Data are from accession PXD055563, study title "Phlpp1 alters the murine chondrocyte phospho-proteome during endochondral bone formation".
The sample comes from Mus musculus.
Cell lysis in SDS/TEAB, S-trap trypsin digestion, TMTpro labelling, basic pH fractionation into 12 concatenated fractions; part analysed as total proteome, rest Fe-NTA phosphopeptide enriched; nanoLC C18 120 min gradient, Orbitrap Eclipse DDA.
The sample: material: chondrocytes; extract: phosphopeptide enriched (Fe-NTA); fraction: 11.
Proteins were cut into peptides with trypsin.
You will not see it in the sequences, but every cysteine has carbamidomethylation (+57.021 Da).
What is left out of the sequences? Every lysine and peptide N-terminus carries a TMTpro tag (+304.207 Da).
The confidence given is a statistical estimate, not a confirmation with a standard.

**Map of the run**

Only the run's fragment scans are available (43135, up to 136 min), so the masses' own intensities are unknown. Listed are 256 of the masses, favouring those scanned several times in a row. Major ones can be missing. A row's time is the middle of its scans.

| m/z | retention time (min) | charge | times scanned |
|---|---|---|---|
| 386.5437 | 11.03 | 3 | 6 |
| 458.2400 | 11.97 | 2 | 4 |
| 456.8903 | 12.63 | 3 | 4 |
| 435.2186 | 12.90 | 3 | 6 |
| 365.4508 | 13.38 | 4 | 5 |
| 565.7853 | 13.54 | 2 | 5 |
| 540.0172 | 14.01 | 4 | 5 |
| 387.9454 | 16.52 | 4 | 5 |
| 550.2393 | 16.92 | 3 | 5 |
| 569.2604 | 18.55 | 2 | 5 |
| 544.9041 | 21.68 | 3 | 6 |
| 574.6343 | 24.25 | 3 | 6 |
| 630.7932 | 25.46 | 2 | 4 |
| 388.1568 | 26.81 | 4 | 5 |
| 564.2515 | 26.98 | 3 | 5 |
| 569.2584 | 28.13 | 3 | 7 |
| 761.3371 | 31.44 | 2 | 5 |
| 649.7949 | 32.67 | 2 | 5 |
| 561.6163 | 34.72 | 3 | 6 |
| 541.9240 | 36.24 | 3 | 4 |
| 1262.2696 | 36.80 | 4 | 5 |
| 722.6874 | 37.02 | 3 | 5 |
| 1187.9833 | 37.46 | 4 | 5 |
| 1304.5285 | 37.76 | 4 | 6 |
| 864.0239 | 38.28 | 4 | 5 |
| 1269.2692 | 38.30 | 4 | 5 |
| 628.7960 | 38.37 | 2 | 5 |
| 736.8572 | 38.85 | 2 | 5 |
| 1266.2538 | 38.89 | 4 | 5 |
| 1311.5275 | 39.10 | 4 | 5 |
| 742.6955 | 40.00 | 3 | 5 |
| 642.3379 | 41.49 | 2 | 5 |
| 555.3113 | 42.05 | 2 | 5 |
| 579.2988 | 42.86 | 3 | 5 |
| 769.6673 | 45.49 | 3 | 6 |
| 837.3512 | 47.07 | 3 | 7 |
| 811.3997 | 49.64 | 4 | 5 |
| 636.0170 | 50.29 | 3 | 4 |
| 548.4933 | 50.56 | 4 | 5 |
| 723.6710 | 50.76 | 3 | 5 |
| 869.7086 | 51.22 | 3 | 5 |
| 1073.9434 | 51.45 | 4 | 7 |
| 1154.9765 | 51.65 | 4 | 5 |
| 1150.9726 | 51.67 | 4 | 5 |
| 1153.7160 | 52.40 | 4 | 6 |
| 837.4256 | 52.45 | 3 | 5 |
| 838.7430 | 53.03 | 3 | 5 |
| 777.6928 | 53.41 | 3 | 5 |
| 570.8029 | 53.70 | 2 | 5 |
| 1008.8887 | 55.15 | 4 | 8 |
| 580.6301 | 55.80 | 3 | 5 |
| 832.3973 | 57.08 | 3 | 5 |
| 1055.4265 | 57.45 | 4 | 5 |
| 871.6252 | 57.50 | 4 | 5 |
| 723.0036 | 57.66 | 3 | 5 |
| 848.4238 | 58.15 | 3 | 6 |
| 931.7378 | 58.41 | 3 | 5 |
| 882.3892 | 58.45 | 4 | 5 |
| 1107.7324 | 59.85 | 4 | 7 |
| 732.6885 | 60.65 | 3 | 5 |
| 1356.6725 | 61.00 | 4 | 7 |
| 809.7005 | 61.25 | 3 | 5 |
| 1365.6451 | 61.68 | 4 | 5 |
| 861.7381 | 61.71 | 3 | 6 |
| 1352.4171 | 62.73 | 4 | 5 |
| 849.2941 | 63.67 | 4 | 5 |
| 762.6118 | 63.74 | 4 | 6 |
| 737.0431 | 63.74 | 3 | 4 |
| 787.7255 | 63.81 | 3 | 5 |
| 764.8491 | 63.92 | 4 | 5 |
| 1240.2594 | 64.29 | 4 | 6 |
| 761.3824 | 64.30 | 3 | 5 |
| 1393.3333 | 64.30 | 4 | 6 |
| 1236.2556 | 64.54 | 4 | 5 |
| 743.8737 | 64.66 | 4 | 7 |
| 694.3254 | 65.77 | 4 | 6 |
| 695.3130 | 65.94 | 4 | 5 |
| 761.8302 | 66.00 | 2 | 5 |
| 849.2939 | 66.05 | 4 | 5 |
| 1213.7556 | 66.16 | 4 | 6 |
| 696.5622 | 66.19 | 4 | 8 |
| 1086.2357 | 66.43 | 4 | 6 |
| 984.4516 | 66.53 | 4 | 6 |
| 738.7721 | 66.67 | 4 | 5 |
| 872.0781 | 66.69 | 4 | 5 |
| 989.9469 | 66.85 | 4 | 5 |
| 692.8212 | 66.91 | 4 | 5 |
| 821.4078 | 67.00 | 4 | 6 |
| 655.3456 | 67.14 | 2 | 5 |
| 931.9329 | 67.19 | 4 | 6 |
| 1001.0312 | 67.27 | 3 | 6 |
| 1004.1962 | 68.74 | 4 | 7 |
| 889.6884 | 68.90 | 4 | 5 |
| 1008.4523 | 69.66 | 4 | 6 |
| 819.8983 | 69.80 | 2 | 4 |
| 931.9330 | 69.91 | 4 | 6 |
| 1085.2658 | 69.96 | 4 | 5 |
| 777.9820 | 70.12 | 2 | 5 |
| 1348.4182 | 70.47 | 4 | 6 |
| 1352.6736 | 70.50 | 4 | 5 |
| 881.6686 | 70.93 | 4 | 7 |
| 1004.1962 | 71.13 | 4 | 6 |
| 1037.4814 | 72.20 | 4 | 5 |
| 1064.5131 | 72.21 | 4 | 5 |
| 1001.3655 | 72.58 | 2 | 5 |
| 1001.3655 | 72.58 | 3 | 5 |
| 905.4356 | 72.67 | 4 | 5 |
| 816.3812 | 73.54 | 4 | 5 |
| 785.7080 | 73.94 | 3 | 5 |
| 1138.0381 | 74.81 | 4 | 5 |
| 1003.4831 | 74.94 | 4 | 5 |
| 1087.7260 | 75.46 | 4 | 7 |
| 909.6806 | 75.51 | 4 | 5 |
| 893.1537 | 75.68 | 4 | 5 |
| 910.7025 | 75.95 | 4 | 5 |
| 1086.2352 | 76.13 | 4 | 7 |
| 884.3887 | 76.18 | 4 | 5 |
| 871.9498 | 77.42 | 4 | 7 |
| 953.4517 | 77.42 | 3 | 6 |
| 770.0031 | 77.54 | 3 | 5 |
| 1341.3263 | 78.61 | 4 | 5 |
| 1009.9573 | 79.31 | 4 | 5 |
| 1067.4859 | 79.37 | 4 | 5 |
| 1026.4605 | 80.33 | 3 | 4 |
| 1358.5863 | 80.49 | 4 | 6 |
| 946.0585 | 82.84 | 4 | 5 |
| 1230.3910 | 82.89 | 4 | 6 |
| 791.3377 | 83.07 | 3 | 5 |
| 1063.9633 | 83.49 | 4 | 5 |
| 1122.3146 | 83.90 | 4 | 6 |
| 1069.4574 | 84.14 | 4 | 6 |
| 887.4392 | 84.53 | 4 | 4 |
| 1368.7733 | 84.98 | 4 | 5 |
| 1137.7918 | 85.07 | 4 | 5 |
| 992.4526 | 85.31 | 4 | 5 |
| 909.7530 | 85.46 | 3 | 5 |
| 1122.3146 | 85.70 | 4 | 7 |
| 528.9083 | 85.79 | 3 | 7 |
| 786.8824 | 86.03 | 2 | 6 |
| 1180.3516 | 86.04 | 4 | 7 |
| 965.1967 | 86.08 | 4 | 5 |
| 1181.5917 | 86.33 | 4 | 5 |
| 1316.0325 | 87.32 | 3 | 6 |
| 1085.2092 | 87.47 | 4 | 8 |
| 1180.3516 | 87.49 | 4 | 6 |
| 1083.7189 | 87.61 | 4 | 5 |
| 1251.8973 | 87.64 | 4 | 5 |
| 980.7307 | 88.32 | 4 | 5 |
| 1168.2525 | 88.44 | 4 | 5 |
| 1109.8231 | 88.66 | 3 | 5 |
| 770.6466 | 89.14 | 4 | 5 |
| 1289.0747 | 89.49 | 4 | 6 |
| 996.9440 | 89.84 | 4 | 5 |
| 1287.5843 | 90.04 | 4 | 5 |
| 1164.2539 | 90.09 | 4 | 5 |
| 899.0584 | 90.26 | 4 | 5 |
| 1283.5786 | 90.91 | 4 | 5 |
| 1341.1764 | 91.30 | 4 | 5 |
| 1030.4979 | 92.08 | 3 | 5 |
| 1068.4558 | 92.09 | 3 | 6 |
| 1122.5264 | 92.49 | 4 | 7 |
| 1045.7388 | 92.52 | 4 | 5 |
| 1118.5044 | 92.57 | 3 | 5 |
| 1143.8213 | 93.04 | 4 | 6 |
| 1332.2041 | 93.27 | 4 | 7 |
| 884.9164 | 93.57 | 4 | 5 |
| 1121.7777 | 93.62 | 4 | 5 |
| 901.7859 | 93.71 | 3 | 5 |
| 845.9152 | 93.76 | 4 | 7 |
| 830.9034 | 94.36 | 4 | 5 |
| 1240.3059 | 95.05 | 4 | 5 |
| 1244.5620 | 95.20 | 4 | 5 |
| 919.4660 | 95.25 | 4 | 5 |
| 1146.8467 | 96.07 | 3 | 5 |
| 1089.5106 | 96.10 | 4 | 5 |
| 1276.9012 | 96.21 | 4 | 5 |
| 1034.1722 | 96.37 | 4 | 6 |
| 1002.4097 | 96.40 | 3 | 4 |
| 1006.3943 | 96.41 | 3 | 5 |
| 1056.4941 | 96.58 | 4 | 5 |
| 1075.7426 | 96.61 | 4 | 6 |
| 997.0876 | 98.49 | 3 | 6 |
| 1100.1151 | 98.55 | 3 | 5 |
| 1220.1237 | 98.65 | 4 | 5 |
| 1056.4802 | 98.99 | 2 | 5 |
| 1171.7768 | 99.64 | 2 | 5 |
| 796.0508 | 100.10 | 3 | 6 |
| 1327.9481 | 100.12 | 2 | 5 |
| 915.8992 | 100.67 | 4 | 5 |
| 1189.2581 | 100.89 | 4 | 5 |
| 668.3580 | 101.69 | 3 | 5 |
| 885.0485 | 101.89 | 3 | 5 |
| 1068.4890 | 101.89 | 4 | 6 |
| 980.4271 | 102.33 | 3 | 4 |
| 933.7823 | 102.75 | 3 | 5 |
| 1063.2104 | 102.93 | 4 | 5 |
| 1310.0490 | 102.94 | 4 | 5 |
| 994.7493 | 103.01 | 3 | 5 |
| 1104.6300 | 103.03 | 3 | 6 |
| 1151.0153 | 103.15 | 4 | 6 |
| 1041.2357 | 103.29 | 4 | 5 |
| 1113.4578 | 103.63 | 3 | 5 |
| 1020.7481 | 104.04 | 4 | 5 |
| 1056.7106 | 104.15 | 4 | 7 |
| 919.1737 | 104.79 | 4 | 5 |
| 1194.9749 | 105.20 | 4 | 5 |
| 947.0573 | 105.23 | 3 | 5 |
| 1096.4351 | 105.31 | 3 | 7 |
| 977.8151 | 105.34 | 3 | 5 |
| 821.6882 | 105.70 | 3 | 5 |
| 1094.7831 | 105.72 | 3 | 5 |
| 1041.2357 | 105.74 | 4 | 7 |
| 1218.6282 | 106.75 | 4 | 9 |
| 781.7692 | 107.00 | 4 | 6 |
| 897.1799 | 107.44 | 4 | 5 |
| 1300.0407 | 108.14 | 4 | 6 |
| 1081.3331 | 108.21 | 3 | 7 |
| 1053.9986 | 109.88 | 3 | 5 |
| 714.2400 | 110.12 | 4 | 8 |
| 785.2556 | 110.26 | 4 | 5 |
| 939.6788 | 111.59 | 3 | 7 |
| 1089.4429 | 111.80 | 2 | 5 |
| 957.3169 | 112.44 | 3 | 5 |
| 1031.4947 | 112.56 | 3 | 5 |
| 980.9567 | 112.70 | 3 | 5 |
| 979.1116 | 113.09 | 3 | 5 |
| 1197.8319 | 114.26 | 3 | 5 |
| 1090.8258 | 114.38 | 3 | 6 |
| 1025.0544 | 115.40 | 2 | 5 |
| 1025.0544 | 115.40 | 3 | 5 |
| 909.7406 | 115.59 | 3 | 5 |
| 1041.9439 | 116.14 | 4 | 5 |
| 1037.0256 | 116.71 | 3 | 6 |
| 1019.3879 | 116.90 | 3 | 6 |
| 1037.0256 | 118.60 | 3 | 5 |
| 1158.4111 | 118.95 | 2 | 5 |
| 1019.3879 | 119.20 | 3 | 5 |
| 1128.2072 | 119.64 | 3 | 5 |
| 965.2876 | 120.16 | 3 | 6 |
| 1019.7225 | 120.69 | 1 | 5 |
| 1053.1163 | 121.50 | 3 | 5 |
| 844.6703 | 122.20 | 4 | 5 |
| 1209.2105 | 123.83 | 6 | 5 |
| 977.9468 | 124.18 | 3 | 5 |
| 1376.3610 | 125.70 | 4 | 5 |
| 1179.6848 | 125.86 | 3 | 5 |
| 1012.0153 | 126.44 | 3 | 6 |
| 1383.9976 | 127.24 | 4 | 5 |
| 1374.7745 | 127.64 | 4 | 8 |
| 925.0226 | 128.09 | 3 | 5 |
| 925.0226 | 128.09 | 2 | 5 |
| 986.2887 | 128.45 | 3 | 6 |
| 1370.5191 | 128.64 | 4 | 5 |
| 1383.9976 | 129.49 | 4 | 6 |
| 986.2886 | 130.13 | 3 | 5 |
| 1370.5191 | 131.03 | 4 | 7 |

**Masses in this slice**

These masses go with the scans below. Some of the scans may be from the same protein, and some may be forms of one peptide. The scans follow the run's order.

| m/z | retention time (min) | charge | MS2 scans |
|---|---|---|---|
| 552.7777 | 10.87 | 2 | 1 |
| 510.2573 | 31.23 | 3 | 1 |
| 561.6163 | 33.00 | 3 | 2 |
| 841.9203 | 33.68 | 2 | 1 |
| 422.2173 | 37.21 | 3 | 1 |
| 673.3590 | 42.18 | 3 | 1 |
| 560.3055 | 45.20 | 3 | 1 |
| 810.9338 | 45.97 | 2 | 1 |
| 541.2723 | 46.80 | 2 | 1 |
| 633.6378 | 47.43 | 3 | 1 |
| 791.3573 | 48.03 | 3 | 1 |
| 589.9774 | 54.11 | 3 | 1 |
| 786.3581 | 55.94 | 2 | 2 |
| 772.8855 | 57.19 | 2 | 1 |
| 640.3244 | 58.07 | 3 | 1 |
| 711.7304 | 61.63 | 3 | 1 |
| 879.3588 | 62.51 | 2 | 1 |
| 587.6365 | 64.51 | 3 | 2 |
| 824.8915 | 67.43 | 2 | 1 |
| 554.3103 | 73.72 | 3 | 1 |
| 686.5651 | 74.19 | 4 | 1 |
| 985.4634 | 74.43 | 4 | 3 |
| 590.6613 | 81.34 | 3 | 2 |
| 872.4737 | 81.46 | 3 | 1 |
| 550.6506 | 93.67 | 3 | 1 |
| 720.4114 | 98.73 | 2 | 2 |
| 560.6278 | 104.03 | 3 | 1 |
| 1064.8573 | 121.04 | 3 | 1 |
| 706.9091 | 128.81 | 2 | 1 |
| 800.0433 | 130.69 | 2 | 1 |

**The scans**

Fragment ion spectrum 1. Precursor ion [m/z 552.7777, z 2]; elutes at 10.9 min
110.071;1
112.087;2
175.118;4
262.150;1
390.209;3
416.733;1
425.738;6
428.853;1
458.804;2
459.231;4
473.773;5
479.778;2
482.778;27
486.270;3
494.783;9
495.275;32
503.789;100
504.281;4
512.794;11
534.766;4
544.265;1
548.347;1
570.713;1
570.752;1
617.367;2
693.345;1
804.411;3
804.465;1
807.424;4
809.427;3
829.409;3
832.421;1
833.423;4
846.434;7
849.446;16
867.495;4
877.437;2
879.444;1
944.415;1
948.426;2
Assigned peaks: y1 +R at 175.118, y2 +S at 262.150, y4 +AG at 390.209, b2 +SR at 548.347, y5-H3PO4 at 459.231, b3-H3PO4 at 617.367, b6-H3PO4²⁺ at 416.733, p-H3PO4²⁺ at 503.789, p-NH3²⁺ at 544.265, imm(R-NH3) at 112.087
Proposed peptide: SRS[Phospho]AGSR (0.95)
Protein: Kinesin-like protein KIF23 (Kif23, E9Q5G3)

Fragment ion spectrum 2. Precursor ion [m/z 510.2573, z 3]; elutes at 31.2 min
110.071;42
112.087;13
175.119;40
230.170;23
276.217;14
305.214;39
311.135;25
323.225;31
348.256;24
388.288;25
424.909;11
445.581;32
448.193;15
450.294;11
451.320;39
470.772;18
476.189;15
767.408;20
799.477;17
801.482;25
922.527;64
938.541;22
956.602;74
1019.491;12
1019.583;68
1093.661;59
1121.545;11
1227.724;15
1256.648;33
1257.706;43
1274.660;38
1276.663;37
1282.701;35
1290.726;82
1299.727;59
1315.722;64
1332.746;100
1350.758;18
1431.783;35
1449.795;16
Assigned peaks: nothing assigned
Proposed peptide: no reliable match

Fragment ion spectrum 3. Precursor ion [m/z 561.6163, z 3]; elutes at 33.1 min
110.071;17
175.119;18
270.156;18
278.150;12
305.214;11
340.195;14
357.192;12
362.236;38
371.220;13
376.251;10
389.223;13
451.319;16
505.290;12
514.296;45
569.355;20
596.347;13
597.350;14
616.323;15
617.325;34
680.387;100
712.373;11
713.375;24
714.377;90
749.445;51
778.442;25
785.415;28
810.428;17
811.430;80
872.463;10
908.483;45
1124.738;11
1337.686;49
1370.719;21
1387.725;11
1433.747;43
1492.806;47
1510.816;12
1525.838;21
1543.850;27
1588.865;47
Assigned peaks: y1 +R at 175.119, y8 at 712.373, b1 +G at 362.236, b3 +PH at 596.347, b4-H3PO4²⁺ at 340.195, imm(H) at 110.071, tag ion at 305.214
Proposed peptide: GPHT[Phospho]PPPPGAAGSR (0.90)
Protein: Protein Noxp20 (Fam114a1, Q9D281)

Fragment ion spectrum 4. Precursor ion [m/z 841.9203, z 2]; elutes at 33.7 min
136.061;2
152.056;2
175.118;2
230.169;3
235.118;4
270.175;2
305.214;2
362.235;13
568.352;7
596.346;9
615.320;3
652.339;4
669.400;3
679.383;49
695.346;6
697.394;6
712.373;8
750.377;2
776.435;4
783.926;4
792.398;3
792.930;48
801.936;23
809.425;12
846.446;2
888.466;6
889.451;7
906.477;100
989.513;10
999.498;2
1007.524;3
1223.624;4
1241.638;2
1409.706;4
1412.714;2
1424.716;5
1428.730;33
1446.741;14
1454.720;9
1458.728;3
The same neutral mass as scan 3, in a different charge state. Recurring here: scan 3's b1, b3, y1 and y8.
Assigned peaks: y1 +R at 175.118, y7 at 615.320, y8 +P at 712.373, y9 +P at 809.425, y10 +P at 906.477, b1 +G at 362.235, b3 +PH at 596.346, y8-NH3 at 695.346, y9-NH3 at 792.398, y10-H2O at 888.466, y10-NH3 at 889.451, y11-H3PO4 at 989.513, y13-H3PO4 at 1223.624, b4-H3PO4 at 679.383, b5-H3PO4 at 776.435, a3 at 568.352, p-H3PO4²⁺ at 792.930, internal PH at 235.118, tag ion at 305.214
Proposed peptide: GPHT[Phospho]PPPPGAAGSR (0.99)
Protein: Protein Noxp20 (Fam114a1, Q9D281)

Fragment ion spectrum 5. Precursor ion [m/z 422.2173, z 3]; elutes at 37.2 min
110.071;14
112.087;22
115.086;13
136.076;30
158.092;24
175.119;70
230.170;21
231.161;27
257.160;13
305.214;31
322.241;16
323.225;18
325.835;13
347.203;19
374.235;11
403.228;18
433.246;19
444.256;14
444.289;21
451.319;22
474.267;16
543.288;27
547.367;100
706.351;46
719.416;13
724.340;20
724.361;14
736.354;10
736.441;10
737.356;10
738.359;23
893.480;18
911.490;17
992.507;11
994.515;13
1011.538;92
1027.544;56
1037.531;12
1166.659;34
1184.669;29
Assigned peaks: y1 +R at 175.119, y3 +EV at 403.228, y4 +A at 474.267, b1²⁺ +R at 231.161, y1-NH3 at 158.092, y2-NH3 at 257.160, y5-H3PO4 at 543.288, y6-H3PO4 at 706.351, b3-H3PO4²⁺ at 347.203, b5-H3PO4 at 893.480, imm(R-NH3) at 112.087, imm(Y) at 136.076, tag ion at 305.214
Proposed peptide: RYS[Phospho]AEVR (0.98)
Protein: Capping protein inhibiting regulator of actin like (Cracdl, E9Q3M9)

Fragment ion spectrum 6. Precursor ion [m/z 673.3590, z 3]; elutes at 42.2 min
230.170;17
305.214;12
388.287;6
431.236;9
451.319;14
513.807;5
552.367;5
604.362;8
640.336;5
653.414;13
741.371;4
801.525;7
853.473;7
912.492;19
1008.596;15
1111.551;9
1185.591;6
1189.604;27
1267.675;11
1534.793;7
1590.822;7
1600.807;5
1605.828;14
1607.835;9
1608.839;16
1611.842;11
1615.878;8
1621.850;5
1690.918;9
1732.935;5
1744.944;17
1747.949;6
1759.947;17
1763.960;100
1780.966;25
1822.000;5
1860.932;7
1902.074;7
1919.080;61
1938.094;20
Assigned peaks: y1 +K at 451.319, y2 +T at 552.367, y3 +T at 653.414, b4²⁺ at 513.807, y9-H2O at 1608.839, b4-H2O at 1008.596, b7-H3PO4 at 1267.675, tag ion at 305.214
Proposed peptide: SKSDGS[Phospho]DTTK (0.40); alternatively S[Phospho]KSDGSDTTK (0.25); alternatively SKS[Phospho]DGSDTTK (0.20)
Protein: Beta-gamma crystallin domain containing 3 (Crybg3, A0A338P6N4)

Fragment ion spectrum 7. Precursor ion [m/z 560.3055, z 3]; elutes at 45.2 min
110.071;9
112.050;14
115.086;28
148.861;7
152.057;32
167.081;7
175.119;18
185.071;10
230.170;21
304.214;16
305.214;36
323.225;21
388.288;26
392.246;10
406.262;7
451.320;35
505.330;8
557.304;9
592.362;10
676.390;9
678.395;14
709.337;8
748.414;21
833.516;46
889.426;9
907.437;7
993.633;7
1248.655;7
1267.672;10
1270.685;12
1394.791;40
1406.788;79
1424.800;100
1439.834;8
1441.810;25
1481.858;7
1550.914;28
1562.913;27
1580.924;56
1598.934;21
Assigned peaks: y1 +R at 175.119, y2²⁺ +K at 304.214, y4 +PE at 833.516, b1 +S at 392.246, b2 +L at 505.330, b3 +S at 592.362, b5-H3PO4 at 748.414, tag ion at 305.214
Proposed peptide: SLSSS[Phospho]PEKR (0.85); alternatively SLSS[Phospho]SPEKR (0.15)
Protein: PHD finger protein 20 (Phf20, Q8BLG0)

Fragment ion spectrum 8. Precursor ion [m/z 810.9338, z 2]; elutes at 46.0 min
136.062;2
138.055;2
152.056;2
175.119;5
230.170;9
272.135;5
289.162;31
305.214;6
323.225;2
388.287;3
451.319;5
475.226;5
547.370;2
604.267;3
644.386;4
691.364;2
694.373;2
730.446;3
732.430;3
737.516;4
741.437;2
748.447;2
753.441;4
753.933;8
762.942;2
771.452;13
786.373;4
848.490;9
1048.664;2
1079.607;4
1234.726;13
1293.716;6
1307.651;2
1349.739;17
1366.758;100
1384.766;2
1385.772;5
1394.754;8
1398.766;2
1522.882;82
Assigned peaks: y1 +R at 175.119, y2 +N at 289.162, y4 +AD at 475.226, y5 +E at 604.267, b1 +K at 737.516, y2-NH3 at 272.135, y7-H3PO4 at 786.373, b4-H3PO4 at 1048.664, b6-H3PO4 at 1234.726, tag ion at 305.214
Proposed peptide: KLS[Phospho]EADNR (0.99)
Protein: Translocon-associated protein subunit gamma (Ssr3, Q9DCF9)

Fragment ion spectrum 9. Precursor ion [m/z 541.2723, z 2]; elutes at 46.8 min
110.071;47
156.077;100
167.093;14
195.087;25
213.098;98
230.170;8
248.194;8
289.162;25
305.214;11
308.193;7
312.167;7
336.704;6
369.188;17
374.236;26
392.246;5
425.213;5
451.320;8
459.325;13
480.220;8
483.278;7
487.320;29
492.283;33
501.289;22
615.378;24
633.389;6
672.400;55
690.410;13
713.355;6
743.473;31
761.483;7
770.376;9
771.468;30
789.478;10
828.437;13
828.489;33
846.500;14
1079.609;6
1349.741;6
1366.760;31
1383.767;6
Assigned peaks: y1 +H at 156.077, y2 +G at 213.098, y3 +V at 312.167, y4 +G at 369.188, b3 +S[Phospho]IQ at 713.355, b4 +G at 770.376, y2-H2O at 195.087, y5-NH3 at 480.220, b2-H3PO4 at 487.320, b3-H3PO4 at 615.378, b4-H3PO4 at 672.400, b5-H3PO4 at 771.468, b6-H3PO4 at 828.489, p-H3PO4²⁺ at 492.283, imm(H) at 110.071, tag ion at 305.214
Proposed peptide: S[Phospho]IQGVGH (0.99)
Protein: Inositol 1,4,5-trisphosphate-gated calcium channel ITPR3 (Itpr3, P70227)

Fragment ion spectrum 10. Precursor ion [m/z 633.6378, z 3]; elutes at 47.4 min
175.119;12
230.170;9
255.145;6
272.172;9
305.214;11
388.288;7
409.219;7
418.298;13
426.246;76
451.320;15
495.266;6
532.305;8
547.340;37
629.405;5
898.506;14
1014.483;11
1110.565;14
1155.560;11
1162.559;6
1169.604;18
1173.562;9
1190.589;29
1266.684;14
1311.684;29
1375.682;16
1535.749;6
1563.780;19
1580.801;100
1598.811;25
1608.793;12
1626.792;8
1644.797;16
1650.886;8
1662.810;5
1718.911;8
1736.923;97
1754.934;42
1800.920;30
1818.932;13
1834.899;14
Assigned peaks: y1 +R at 175.119, y2 +P at 272.172, y4 +PG at 426.246, b1 +L at 418.298, b2 +E at 547.340, y2-NH3 at 255.145, y4-NH3 at 409.219, y5-H3PO4 at 495.266, b9-H3PO4 at 1375.682, tag ion at 305.214
Proposed peptide: LEPM[Oxidation]ETERS[Phospho]PGPR (0.98)
Protein: Zinc finger protein 263 (Znf263, Q8CF60)

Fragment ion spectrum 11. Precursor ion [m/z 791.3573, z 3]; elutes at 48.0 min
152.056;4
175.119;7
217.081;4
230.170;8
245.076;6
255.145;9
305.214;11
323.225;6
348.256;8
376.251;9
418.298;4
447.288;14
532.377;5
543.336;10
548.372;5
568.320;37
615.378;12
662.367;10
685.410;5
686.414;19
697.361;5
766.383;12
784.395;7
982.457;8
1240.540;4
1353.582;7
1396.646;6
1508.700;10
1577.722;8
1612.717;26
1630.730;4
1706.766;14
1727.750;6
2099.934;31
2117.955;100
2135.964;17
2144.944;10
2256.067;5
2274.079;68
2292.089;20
Assigned peaks: y1 +R at 175.119, y5 at 568.320, y6 +E at 697.361, b1 +L at 418.298, b3 +ED at 662.367, b10 at 1508.700, y2-NH3 at 255.145, y7-H3PO4 at 766.383, y9-H3PO4 at 982.457, y11-H3PO4 at 1240.540, y12-H3PO4 at 1396.646, y14-H3PO4 at 1612.717, y15-H3PO4 at 1727.750, b11-H3PO4 at 1577.722, b12-H3PO4 at 1706.766, tag ion at 305.214
Proposed peptide: LEDSEREETDS[Phospho]EPQAPR (0.95); alternatively LEDSEREET[Phospho]DSEPQAPR (0.05)
Protein: Battenin (Cln3, Q61124)

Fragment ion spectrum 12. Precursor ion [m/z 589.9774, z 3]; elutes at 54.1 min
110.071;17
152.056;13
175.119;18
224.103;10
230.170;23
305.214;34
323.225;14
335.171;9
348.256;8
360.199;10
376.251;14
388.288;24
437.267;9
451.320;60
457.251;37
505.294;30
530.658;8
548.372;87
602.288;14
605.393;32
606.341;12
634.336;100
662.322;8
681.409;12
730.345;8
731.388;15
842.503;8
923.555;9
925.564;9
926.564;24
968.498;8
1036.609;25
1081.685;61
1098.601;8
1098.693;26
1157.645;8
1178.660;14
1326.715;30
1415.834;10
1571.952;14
Assigned peaks: y1 +K at 451.320, y2 +P at 548.372, y3 +G at 605.393, b1 +A at 376.251, b2 +E at 505.294, b3 +E at 634.336, b4 +P at 731.388, y6-H3PO4 at 842.503, y8-H3PO4 at 1036.609, b7-H3PO4 at 968.498, a1 at 348.256, a3 at 606.341, tag ion at 305.214
Proposed peptide: AEEPPAS[Phospho]PGPK (0.99)
Protein: DDB1- and CUL4-associated factor 5 (Dcaf5, Q80T85)

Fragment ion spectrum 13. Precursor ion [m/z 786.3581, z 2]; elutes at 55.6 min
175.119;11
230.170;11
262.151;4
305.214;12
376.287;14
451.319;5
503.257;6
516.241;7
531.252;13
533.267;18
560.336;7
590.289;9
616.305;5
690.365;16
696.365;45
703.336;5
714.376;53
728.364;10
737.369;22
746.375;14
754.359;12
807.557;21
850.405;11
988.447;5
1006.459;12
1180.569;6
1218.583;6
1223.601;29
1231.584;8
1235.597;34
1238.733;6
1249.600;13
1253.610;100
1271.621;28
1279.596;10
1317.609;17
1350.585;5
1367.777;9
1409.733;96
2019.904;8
Assigned peaks: y1 +R at 175.119, y2 +S at 262.151, y5 +PSS at 533.267, y5-NH3 at 516.241, y6-CH4SO at 616.305, y7-CH4SO at 703.336, y8-CH4SO at 850.405, b3-H3PO4 at 560.336, a1 at 376.287, p-H3PO4²⁺ at 737.369, p-CH4SO²⁺ at 754.359, tag ion at 305.214
Proposed peptide: VSS[Phospho]FSM[Oxidation]PSSSR (0.45); alternatively VS[Phospho]SFSM[Oxidation]PSSSR (0.30); alternatively VSSFS[Phospho]M[Oxidation]PSSSR (0.15)
Protein: Inositol 1,4,5-trisphosphate-gated calcium channel ITPR3 (Itpr3, P70227)

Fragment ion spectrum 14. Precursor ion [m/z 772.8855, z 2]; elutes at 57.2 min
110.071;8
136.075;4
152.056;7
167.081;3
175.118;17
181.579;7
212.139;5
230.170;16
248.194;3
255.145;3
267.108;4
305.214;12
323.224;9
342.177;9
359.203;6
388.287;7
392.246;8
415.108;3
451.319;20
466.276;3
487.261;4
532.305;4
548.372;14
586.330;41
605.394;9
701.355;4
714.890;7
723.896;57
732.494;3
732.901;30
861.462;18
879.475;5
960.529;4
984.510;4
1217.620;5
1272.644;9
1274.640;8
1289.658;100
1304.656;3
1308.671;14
Assigned peaks: y1 +R at 175.118, y3 +PS at 359.203, y4 +Q at 487.261, y5 +V at 586.330, y6 +D at 701.355, b1 +S at 392.246, y3-NH3 at 342.177, y9-H3PO4 at 984.510, b3-H3PO4 at 532.305, b6-H3PO4 at 861.462, b7-H3PO4 at 960.529, p-H3PO4²⁺ at 723.896, tag ion at 305.214
Proposed peptide: SAS[Phospho]TLDVQPSR (0.90); alternatively SAST[Phospho]LDVQPSR (0.10)
Protein: DDB1- and CUL4-associated factor 5 (Dcaf5, Q80T85)

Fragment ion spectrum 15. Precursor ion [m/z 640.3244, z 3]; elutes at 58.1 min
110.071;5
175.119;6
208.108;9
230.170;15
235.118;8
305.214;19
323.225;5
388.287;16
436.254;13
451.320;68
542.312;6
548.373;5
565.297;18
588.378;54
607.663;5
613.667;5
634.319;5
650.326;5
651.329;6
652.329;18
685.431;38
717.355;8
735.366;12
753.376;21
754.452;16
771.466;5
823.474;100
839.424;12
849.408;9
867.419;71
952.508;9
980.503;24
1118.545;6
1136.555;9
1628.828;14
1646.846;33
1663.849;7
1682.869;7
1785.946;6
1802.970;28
Assigned peaks: y1 +K at 451.320, y2 +H at 588.378, y3 +P at 685.431, y8²⁺ at 634.319, b1 +M at 436.254, b2 +E at 565.297, b3 +S at 652.329, b4 +T at 753.376, b5 +N at 867.419, b6 +L at 980.503, y4-H3PO4 at 754.452, b4-H2O at 735.366, b5-H2O at 849.408, b8-H3PO4 at 1136.555, a5 at 839.424, a6 at 952.508, p-H3PO4³⁺ at 607.663, internal PH at 235.118, imm(H) at 110.071, tag ion at 305.214
Proposed peptide: MESTNLSS[Phospho]PHK (0.95)
Protein: Beta-gamma crystallin domain containing 3 (Crybg3, A0A338P6N4)

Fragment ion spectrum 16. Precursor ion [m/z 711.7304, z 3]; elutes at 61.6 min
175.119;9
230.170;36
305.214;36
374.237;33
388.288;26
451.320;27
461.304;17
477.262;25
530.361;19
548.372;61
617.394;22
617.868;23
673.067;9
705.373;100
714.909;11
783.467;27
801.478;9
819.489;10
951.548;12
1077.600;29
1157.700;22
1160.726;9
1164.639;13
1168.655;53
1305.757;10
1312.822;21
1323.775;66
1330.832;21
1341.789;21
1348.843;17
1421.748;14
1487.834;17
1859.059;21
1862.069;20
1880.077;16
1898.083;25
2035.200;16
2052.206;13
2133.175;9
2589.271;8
Assigned peaks: y1 +K at 451.320, y2 +P at 548.372, y7²⁺ at 714.909, b2 +GD at 477.262, b4 +ID at 705.373, b6²⁺ +PK at 617.868, y2-H2O at 530.361, y3-H3PO4 at 617.394, y5-H3PO4 at 801.478, y7-H3PO4 at 1330.832, b9-H3PO4 at 1487.834, p at 2133.175, tag ion at 305.214
Proposed peptide: GDIDPKPSS[Phospho]PK (0.95); alternatively GDIDPKPS[Phospho]SPK (0.05)
Protein: PHD finger protein 20 (Phf20, Q8BLG0)

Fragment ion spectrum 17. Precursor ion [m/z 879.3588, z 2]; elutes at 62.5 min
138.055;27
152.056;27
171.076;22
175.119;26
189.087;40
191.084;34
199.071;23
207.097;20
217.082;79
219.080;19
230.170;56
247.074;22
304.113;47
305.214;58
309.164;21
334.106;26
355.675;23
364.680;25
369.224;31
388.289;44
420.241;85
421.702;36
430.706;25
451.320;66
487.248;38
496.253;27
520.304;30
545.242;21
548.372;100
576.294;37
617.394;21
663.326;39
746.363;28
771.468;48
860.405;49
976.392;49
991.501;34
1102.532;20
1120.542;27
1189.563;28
Assigned peaks: y2 +TS at 207.097, b1 +D at 420.241, b6 at 976.392, y2-H2O at 189.087, y3-H2O at 304.113, b3-H3PO4 at 576.294, b4-H3PO4 at 663.326, b7-H3PO4 at 991.501, b8-H3PO4 at 1120.542, internal SMD at 334.106, tag ion at 305.214
Proposed peptide: DSS[Phospho]STNLESMDTS (0.50); alternatively DSSS[Phospho]TNLESMDTS (0.20); alternatively DS[Phospho]SSTNLESMDTS (0.20); alternatively DSSST[Phospho]NLESMDTS (0.10)
Protein: Cullin-associated NEDD8-dissociated protein 1 (Cand1, Q6ZQ38)

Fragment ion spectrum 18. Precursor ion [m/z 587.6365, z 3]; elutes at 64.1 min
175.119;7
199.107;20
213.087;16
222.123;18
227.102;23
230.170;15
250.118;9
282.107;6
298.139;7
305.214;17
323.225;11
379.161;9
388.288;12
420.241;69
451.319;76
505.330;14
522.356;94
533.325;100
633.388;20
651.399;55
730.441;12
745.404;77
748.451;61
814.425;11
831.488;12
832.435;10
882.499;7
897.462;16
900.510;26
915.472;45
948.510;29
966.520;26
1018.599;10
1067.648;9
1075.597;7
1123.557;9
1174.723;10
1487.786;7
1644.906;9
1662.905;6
Assigned peaks: y1 +K at 451.319, y2 +A at 522.356, y3 +E at 651.399, y4 +P at 748.451, b1 +D at 420.241, b2 +L at 533.325, b4 +PD at 745.404, b5 +S at 832.435, y3-H2O at 633.388, y4-H2O at 730.441, y5-H3PO4 at 831.488, b5-H2O at 814.425, b6-H3PO4 at 915.472, a2 at 505.330, internal PE-CO at 199.107, internal PD at 213.087, internal PE at 227.102, internal PEA at 298.139, tag ion at 305.214
Proposed peptide: DLPDST[Phospho]PEAK (0.98)
Protein: Beta-gamma crystallin domain containing 3 (Crybg3, A0A338P6N4)

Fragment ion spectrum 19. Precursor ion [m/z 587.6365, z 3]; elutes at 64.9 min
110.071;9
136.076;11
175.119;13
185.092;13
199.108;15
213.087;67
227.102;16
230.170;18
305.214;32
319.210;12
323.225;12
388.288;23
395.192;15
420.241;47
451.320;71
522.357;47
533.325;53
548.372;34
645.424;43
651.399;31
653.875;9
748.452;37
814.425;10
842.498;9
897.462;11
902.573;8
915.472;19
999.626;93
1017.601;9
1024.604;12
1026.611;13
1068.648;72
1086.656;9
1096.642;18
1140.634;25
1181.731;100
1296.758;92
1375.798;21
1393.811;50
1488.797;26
The same precursor as scan 18. A modification may sit on another residue here, which would move the fragments between the two sites. Recurring here: scan 18's b1, b2, y1, y2, y3 and y4.
Assigned peaks: y1 +K at 451.320, y2 +A at 522.357, y3 +E at 651.399, y4 +P at 748.452, b1 +D at 420.241, b2 +L at 533.325, b5-H3PO4 at 814.425, b6-H3PO4 at 915.472, tag ion at 305.214
Proposed peptide: DLPDS[Phospho]TPEAK (0.60); alternatively DLPDST[Phospho]PEAK (0.35)
Protein: Beta-gamma crystallin domain containing 3 (Crybg3, A0A338P6N4)

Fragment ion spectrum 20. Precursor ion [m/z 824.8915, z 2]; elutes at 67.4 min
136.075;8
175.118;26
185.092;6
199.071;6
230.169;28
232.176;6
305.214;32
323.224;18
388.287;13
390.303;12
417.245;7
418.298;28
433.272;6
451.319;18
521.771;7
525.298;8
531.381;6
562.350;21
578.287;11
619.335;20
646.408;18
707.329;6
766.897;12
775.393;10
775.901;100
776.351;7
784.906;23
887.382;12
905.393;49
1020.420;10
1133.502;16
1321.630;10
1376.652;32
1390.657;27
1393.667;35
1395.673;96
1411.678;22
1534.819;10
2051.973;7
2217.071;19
Assigned peaks: y1 +R at 175.118, y6 at 578.287, y7 +E at 707.329, b1 +L at 418.298, b2 +L at 531.381, b3 +D at 646.408, y8-H3PO4 at 776.351, y9-H3PO4 at 905.393, y10-H3PO4 at 1020.420, y11-H3PO4 at 1133.502, a1 at 390.303, p-H3PO4²⁺ at 775.901, tag ion at 305.214
Proposed peptide: LLDES[Phospho]ESAASSR (0.99)
Protein: Mesoderm induction early response protein 1 (Mier1, Q5UAK0)

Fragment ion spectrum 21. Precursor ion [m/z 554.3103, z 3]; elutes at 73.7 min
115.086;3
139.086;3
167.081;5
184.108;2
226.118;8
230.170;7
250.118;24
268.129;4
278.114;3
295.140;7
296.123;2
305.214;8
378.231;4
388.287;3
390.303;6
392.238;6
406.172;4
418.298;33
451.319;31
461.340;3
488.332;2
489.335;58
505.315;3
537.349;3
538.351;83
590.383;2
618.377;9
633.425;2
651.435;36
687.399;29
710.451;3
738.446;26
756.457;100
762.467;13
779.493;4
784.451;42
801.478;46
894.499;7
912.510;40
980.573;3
Assigned peaks: y1 +K at 451.319, y2 +S at 538.351, y3 +L at 651.435, y4 +Q at 779.493, b1 +L at 418.298, b2 +A at 489.335, b3 +E at 618.377, y3-H2O at 633.425, y4-NH3 at 762.467, b4-H3PO4 at 687.399, b5-H3PO4 at 784.451, b6-H3PO4 at 912.510, a1 at 390.303, a2 at 461.340, a3 at 590.383, internal PQ at 226.118, tag ion at 305.214
Proposed peptide: LAES[Phospho]PQLSK (0.99)
Protein: Coiled-coil domain-containing protein 102A (Ccdc102a, Q3TMW1)

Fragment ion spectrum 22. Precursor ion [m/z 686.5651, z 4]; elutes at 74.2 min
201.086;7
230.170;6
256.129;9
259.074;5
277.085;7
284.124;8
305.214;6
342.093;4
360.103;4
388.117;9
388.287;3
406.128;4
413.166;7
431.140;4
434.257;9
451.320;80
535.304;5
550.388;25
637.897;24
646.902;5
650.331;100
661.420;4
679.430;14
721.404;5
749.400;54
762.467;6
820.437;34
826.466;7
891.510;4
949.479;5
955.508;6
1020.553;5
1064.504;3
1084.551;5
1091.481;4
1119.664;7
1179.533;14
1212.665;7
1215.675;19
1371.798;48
Assigned peaks: y1 +K at 451.320, y2 +V at 550.388, y3 +E at 679.430, y4 +M[Oxidation] at 826.466, y5 +E at 955.508, y6 +E at 1084.551, b1 +E at 434.257, b2 +T at 535.304, b3 +D at 650.331, b4 +V at 749.400, b5 +A at 820.437, b6 +E at 949.479, b7 +D at 1064.504, b8 +D at 1179.533, y3-H2O at 661.420, y4-CH4SO at 762.467, y5-CH4SO at 891.510, y6-CH4SO at 1020.553, a4 at 721.404, internal AE at 201.086, internal EM[Oxidation]-H2O at 259.074, internal EM[Oxidation] at 277.085, internal EDD-H2O at 342.093, internal EDD at 360.103, internal EEM[Oxidation]-H2O at 388.117, internal EEM[Oxidation] at 406.128, internal AEDD at 431.140, tag ion at 305.214
Proposed peptide: ETDVAEDDVDS[Phospho]VEEM[Oxidation]EVK (0.99)
Protein: Pre-rRNA-processing protein TSR2 homolog (Tsr2, H7BWY8)

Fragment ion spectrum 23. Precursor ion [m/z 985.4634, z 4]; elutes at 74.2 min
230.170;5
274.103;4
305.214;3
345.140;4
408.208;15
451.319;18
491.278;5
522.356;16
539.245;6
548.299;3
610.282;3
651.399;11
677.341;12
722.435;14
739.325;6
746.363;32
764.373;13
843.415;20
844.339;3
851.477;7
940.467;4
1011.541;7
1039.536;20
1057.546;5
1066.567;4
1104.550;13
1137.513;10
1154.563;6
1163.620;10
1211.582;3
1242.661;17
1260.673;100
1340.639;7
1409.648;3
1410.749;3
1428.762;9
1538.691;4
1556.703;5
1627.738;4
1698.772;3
Assigned peaks: y1 +K at 451.319, y2 +A at 522.356, y3 +E at 651.399, y4 +A at 722.435, y5 +E at 851.477, y7 +SQ at 1066.567, y8 +P at 1163.620, y9 +P at 1260.673, y11 +PA at 1428.762, b2 +GE at 491.278, b3 +G at 548.299, b4 +E at 677.341, b5 +S at 764.373, b8 +PPV at 1057.546, y9-H2O at 1242.661, y11-H2O at 1410.749, b5-H2O at 746.363, b6-H2O at 843.415, b7-H2O at 940.467, b8-H2O at 1039.536, b9-H2O at 1154.563, b10-H2O at 1211.582, b13-H3PO4 at 1556.703, b14-H3PO4 at 1627.738, b15-H3PO4 at 1698.772, internal GES at 274.103, internal SQE at 345.140, internal PPSQE at 539.245, internal PPSQEA at 610.282, tag ion at 305.214
Proposed peptide: GEGESPPVN[Deamidated]GT[Phospho]DEAAGATGDAIEPAPPSQEAEAK (0.90)
Protein: MARCKS-related protein (Marcksl1, P28667)

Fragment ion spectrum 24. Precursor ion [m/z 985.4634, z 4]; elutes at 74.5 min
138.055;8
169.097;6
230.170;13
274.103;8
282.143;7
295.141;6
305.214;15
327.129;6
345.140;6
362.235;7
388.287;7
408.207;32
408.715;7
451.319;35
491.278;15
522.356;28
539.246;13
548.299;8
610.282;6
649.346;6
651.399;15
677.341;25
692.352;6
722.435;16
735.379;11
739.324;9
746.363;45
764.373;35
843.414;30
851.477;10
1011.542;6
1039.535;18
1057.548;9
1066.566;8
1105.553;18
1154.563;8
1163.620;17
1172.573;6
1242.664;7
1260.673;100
The same precursor as scan 23 and at about the same time. The peaks in common include that scan's y1, y2, y3, y4, y5, y7, y8 and y9.
Assigned peaks: y1 +K at 451.319, y2 +A at 522.356, y3 +E at 651.399, y4 +A at 722.435, y5 +E at 851.477, y7 +SQ at 1066.566, y8 +P at 1163.620, y9 +P at 1260.673, b1 +G at 362.235, b2 +E at 491.278, b3 +G at 548.299, b4 +E at 677.341, b5 +S at 764.373, b8 +PPV at 1057.548, b9 +N[Deamidated] at 1172.573, y9-H2O at 1242.664, b5-H2O at 746.363, b6-H2O at 843.414, b8-H2O at 1039.535, b9-H2O at 1154.563, a4 at 649.346, internal PA at 169.097, internal GES at 274.103, internal SPP at 282.143, internal SQE-H2O at 327.129, internal SQE at 345.140, internal PPSQE at 539.246, internal PPSQEA at 610.282, tag ion at 305.214
Proposed peptide: GEGESPPVN[Deamidated]GT[Phospho]DEAAGATGDAIEPAPPSQEAEAK (0.90)
Protein: MARCKS-related protein (Marcksl1, P28667)

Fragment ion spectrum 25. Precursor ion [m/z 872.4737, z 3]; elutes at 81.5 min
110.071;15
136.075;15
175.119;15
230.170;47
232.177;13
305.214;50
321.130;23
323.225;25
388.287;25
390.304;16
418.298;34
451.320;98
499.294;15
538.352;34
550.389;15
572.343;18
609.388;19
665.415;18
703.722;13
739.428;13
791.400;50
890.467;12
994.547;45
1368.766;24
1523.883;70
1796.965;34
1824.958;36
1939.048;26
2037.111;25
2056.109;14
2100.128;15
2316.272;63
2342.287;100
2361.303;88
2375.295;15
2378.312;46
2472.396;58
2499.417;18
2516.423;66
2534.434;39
Assigned peaks: y1 +K at 451.320, y2 +S at 538.352, y4 +NS at 739.428, y7 +PSA at 994.547, b1 +L at 418.298, b9²⁺ at 572.343, y19-H3PO4 at 2100.128, b13-H3PO4 at 1523.883, a1 at 390.304, tag ion at 305.214
Proposed peptide: LGGPSASLRPLTS[Phospho]PSANSSK (0.70); alternatively LGGPSASLRPLT[Phospho]SPSANSSK (0.10); alternatively LGGPS[Phospho]ASLRPLTSPSANSSK (0.05)
Protein: Tether containing UBX domain for GLUT4 (Aspscr1, Q8VBT9)

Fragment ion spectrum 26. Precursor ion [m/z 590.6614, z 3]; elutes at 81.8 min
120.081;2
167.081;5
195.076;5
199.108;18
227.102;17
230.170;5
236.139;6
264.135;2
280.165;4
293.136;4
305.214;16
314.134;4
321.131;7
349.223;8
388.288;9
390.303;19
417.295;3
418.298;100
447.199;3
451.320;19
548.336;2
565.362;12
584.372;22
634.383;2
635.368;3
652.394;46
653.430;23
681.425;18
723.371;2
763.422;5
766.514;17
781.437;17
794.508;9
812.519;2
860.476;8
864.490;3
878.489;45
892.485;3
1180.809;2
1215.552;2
Assigned peaks: y1 +K at 451.320, y2 +N at 565.362, y3 +S at 652.394, y4 +E at 781.437, y5 +P at 878.489, b1 +I at 418.298, b5 at 892.485, y2-NH3 at 548.336, y3-H2O at 634.383, y3-NH3 at 635.368, y4-H2O at 763.422, y5-H2O at 860.476, b3-H3PO4 at 584.372, b4-H3PO4 at 681.425, b5-H3PO4 at 794.508, a1 at 390.303, a5 at 864.490, internal PE-CO at 199.108, internal PE at 227.102, internal PES at 314.134, tag ion at 305.214
Proposed peptide: IPS[Phospho]PLPESNK (0.99)
Protein: Lysine-specific demethylase 4C (Kdm4c, Q8VCD7)

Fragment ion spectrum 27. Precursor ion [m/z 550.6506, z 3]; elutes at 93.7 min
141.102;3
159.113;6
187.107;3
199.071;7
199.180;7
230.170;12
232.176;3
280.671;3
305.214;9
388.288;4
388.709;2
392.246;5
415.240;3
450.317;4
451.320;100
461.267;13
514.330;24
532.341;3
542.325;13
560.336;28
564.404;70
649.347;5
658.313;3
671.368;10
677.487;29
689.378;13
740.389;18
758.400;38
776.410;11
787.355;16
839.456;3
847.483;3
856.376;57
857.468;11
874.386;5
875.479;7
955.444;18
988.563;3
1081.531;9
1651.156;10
Assigned peaks: y1 +K at 451.320, y2 +I at 564.404, y3 +L at 677.487, b1 +S at 392.246, b3 +S[Phospho]V at 658.313, b4 +E at 787.355, b5 +S at 874.386, b2-H3PO4 at 461.267, b3-H3PO4 at 560.336, b4-H3PO4 at 689.378, b5-H3PO4 at 776.410, b5-H2O at 856.376, b6-H3PO4 at 875.479, b6-H2O at 955.444, b7-H3PO4 at 988.563, internal SV-CO at 159.113, internal SV at 187.107, tag ion at 305.214
Proposed peptide: SS[Phospho]VESVLIK (0.98)
Protein: Guanine nucleotide exchange protein SMCR8 (Smcr8, Q3UMB5)

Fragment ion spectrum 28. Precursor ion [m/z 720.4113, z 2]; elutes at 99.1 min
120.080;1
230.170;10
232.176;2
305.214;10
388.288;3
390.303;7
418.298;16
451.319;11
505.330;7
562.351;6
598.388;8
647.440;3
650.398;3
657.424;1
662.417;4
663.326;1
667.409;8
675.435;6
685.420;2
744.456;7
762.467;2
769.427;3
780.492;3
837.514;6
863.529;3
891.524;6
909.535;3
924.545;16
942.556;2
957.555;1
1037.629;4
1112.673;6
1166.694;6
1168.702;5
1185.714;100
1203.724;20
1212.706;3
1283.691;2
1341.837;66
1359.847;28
Assigned peaks: y1 +K at 451.319, y2 +F at 598.388, b1 +L at 418.298, b2 +S at 505.330, b3 +G at 562.351, b4 +L at 675.435, y3-H3PO4 at 667.409, y4-H3PO4 at 780.492, y5-H3PO4 at 837.514, y6-H3PO4 at 924.545, b4-H2O at 657.424, b5-H3PO4 at 744.456, b6-H3PO4 at 891.524, a1 at 390.303, a4 at 647.440, imm(F) at 120.080, tag ion at 305.214
Proposed peptide: LSGLS[Phospho]FK (0.99)
Protein: MARCKS-related protein (Marcksl1, P28667)

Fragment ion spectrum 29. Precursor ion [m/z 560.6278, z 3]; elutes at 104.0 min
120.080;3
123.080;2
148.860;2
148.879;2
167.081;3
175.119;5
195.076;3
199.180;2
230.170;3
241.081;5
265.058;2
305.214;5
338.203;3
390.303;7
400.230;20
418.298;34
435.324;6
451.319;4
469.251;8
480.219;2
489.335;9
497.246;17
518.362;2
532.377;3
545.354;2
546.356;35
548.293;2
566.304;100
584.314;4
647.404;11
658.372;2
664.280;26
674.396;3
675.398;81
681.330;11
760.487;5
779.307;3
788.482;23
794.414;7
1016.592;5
Assigned peaks: y1 +R at 175.119, y3 +PQ at 400.230, y5 +PS[Phospho] at 664.280, y6 +D at 779.307, b1 +L at 418.298, b2 +Q at 546.356, b3 +E at 675.398, b4 +L at 788.482, b6 +LD at 1016.592, y4-H3PO4 at 469.251, y5-H3PO4 at 566.304, y6-H3PO4 at 681.330, y7-H3PO4 at 794.414, b3-NH3 at 658.372, a1 at 390.303, a2 at 518.362, a3 at 647.404, a4 at 760.487, internal PS[Phospho] at 265.058, tag ion at 305.214
Proposed peptide: LQELLDPS[Phospho]PQR (0.99)
Protein: Zinc finger protein 263 (Znf263, Q8CF60)

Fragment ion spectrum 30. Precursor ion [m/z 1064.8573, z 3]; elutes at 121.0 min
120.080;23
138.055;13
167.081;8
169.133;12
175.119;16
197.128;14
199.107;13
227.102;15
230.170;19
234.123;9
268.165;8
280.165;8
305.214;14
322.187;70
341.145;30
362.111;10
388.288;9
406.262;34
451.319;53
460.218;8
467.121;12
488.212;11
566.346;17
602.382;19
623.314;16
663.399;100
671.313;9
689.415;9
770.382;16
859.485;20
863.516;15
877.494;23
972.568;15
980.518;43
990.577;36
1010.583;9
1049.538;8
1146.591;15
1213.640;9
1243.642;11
Assigned peaks: y1 +R at 175.119, y2 +F at 322.187, y5 +SVD at 623.314, y6 +F at 770.382, y8 +PL at 980.518, y11²⁺ +PPS[Phospho] at 671.313, b1 +T at 406.262, b3 +PV at 602.382, b4 +S at 689.415, b6 +ST at 877.494, b7 +L at 990.577, y9-H3PO4 at 1049.538, y10-H3PO4 at 1146.591, y11-H3PO4 at 1243.642, b6-H2O at 859.485, b7-H2O at 972.568, internal PV-CO at 169.133, internal PV at 197.128, internal PT at 199.107, internal PVA at 268.165, internal PPS[Phospho] at 362.111, imm(F) at 120.080, tag ion at 305.214
Proposed peptide: TPVSSTLPVATQS[Phospho]PTPPS[Phospho]PLFSVDFR (0.50); alternatively TPVSSTLPVATQSPT[Phospho]PPS[Phospho]PLFSVDFR (0.30); alternatively TPVSSTLPVAT[Phospho]QSPTPPS[Phospho]PLFSVDFR (0.15)
Protein: Roquin-2 (Rc3h2, P0C090)

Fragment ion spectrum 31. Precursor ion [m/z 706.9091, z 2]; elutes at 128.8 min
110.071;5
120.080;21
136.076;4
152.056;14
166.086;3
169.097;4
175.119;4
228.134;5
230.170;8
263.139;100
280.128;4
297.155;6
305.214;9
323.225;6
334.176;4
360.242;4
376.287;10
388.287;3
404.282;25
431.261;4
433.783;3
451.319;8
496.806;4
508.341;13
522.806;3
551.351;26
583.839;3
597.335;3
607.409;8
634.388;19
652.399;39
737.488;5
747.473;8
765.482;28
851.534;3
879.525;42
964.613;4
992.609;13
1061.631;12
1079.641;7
Assigned peaks: y1 +F at 166.086, y2 +P at 263.139, y3 +A at 334.176, b1 +V at 404.282, b2 +F at 551.351, b3 +T at 652.399, b4 +L at 765.482, b5 +N at 879.525, b6 +L at 992.609, b7 +S at 1079.641, b3-H2O at 634.388, b4-H2O at 747.473, b7-H2O at 1061.631, a1 at 376.287, a4 at 737.488, a5 at 851.534, a6 at 964.613, internal AP at 169.097, internal LN at 228.134, imm(F) at 120.080, tag ion at 305.214
Proposed peptide: VFTLNLSAPF (0.99)
Protein: Adenosine kinase (Adk, P55264)

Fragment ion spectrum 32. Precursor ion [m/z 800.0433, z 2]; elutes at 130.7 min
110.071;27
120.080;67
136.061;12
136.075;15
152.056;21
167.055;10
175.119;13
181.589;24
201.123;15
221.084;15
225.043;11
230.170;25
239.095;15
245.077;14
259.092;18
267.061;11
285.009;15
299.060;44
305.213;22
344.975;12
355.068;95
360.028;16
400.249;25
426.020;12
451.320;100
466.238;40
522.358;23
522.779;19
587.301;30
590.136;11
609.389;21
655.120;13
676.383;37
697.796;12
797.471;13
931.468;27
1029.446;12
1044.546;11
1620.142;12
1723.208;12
Assigned peaks: nothing assigned
Proposed peptide: no reliable match

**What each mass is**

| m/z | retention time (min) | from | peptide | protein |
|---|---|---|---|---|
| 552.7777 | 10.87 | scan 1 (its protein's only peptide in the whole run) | SRS[Phospho]AGSR | Kif23 (rests on one peptide) |
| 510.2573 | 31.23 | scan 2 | unassigned | - |
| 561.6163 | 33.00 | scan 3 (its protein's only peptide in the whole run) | GPHT[Phospho]PPPPGAAGSR | Fam114a1 (rests on one peptide) |
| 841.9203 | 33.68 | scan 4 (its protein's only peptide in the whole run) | GPHT[Phospho]PPPPGAAGSR | Fam114a1 (rests on one peptide) |
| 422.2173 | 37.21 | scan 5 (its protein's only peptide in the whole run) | RYS[Phospho]AEVR | Cracdl (rests on one peptide) |
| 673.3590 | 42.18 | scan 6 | SKSDGS[Phospho]DTTK (site uncertain) | Crybg3 |
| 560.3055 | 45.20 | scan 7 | SLSSS[Phospho]PEKR (site uncertain) | Phf20 |
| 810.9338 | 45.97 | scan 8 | KLS[Phospho]EADNR | Ssr3 |
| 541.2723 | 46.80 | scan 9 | S[Phospho]IQGVGH | Itpr3 |
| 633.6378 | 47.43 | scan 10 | LEPM[Oxidation]ETERS[Phospho]PGPR | Znf263 |
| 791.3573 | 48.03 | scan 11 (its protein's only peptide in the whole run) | LEDSEREETDS[Phospho]EPQAPR (site uncertain) | Cln3 (rests on one peptide) |
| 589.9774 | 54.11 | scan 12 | AEEPPAS[Phospho]PGPK | Dcaf5 |
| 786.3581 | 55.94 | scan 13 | VSS[Phospho]FSM[Oxidation]PSSSR (site uncertain) | Itpr3 |
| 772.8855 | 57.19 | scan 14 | SAS[Phospho]TLDVQPSR (site uncertain) | Dcaf5 |
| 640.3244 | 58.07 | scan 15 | MESTNLSS[Phospho]PHK | Crybg3 |
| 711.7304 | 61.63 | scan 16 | GDIDPKPSS[Phospho]PK (site uncertain) | Phf20 |
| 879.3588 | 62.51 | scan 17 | DSS[Phospho]STNLESMDTS (site uncertain) | Cand1 |
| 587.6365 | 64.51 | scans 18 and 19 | DLPDST[Phospho]PEAK | Crybg3 |
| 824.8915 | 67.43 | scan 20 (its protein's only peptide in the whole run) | LLDES[Phospho]ESAASSR | Mier1 (rests on one peptide) |
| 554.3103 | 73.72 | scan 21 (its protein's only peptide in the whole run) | LAES[Phospho]PQLSK | Ccdc102a (rests on one peptide) |
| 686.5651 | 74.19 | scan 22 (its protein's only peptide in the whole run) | ETDVAEDDVDS[Phospho]VEEM[Oxidation]EVK | Tsr2 (rests on one peptide) |
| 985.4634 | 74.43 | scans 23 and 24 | GEGESPPVN[Deamidated]GT[Phospho]DEAAGATGDAIEPAPPSQEAEAK | Marcksl1 |
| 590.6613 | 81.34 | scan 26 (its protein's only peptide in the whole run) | IPS[Phospho]PLPESNK | Kdm4c (rests on one peptide) |
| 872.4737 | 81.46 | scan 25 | LGGPSASLRPLTS[Phospho]PSANSSK (site uncertain) | Aspscr1 |
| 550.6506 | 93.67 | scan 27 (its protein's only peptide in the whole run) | SS[Phospho]VESVLIK | Smcr8 (rests on one peptide) |
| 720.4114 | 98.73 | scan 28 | LSGLS[Phospho]FK | Marcksl1 |
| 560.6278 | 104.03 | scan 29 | LQELLDPS[Phospho]PQR | Znf263 |
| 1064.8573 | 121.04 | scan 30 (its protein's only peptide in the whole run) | TPVSSTLPVATQS[Phospho]PTPPS[Phospho]PLFSVDFR (site uncertain) | Rc3h2 (rests on one peptide) |
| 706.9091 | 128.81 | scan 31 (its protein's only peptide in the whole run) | VFTLNLSAPF | Adk (rests on one peptide) |
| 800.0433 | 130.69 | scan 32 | unassigned | - |

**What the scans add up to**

- Scans 6, 15, 18 and 19: 3 peptides of Beta-gamma crystallin domain containing 3 (Crybg3, A0A338P6N4). These scans cover residues 100-109 and 431-451 of its 2952 residues.
- Scans 7 and 16: 2 peptides of PHD finger protein 20 (Phf20, Q8BLG0). These scans cover residues 155-163 and 892-902 of its 1010 residues.
- Scans 9 and 13: 2 peptides of Inositol 1,4,5-trisphosphate-gated calcium channel ITPR3 (Itpr3, P70227). These scans cover residues 916-922 and 1830-1840 of its 2670 residues.
- Scans 10 and 29: 2 peptides of Zinc finger protein 263 (Znf263, Q8CF60). These scans cover residues 160-183 of its 680 residues.
- Scans 12 and 14: 2 peptides of DDB1- and CUL4-associated factor 5 (Dcaf5, Q80T85). These scans cover residues 636-646 and 793-803 of its 946 residues.
- Scans 23, 24 and 28: 2 peptides of MARCKS-related protein (Marcksl1, P28667). These scans cover residues 44-77 and 100-106 of its 200 residues.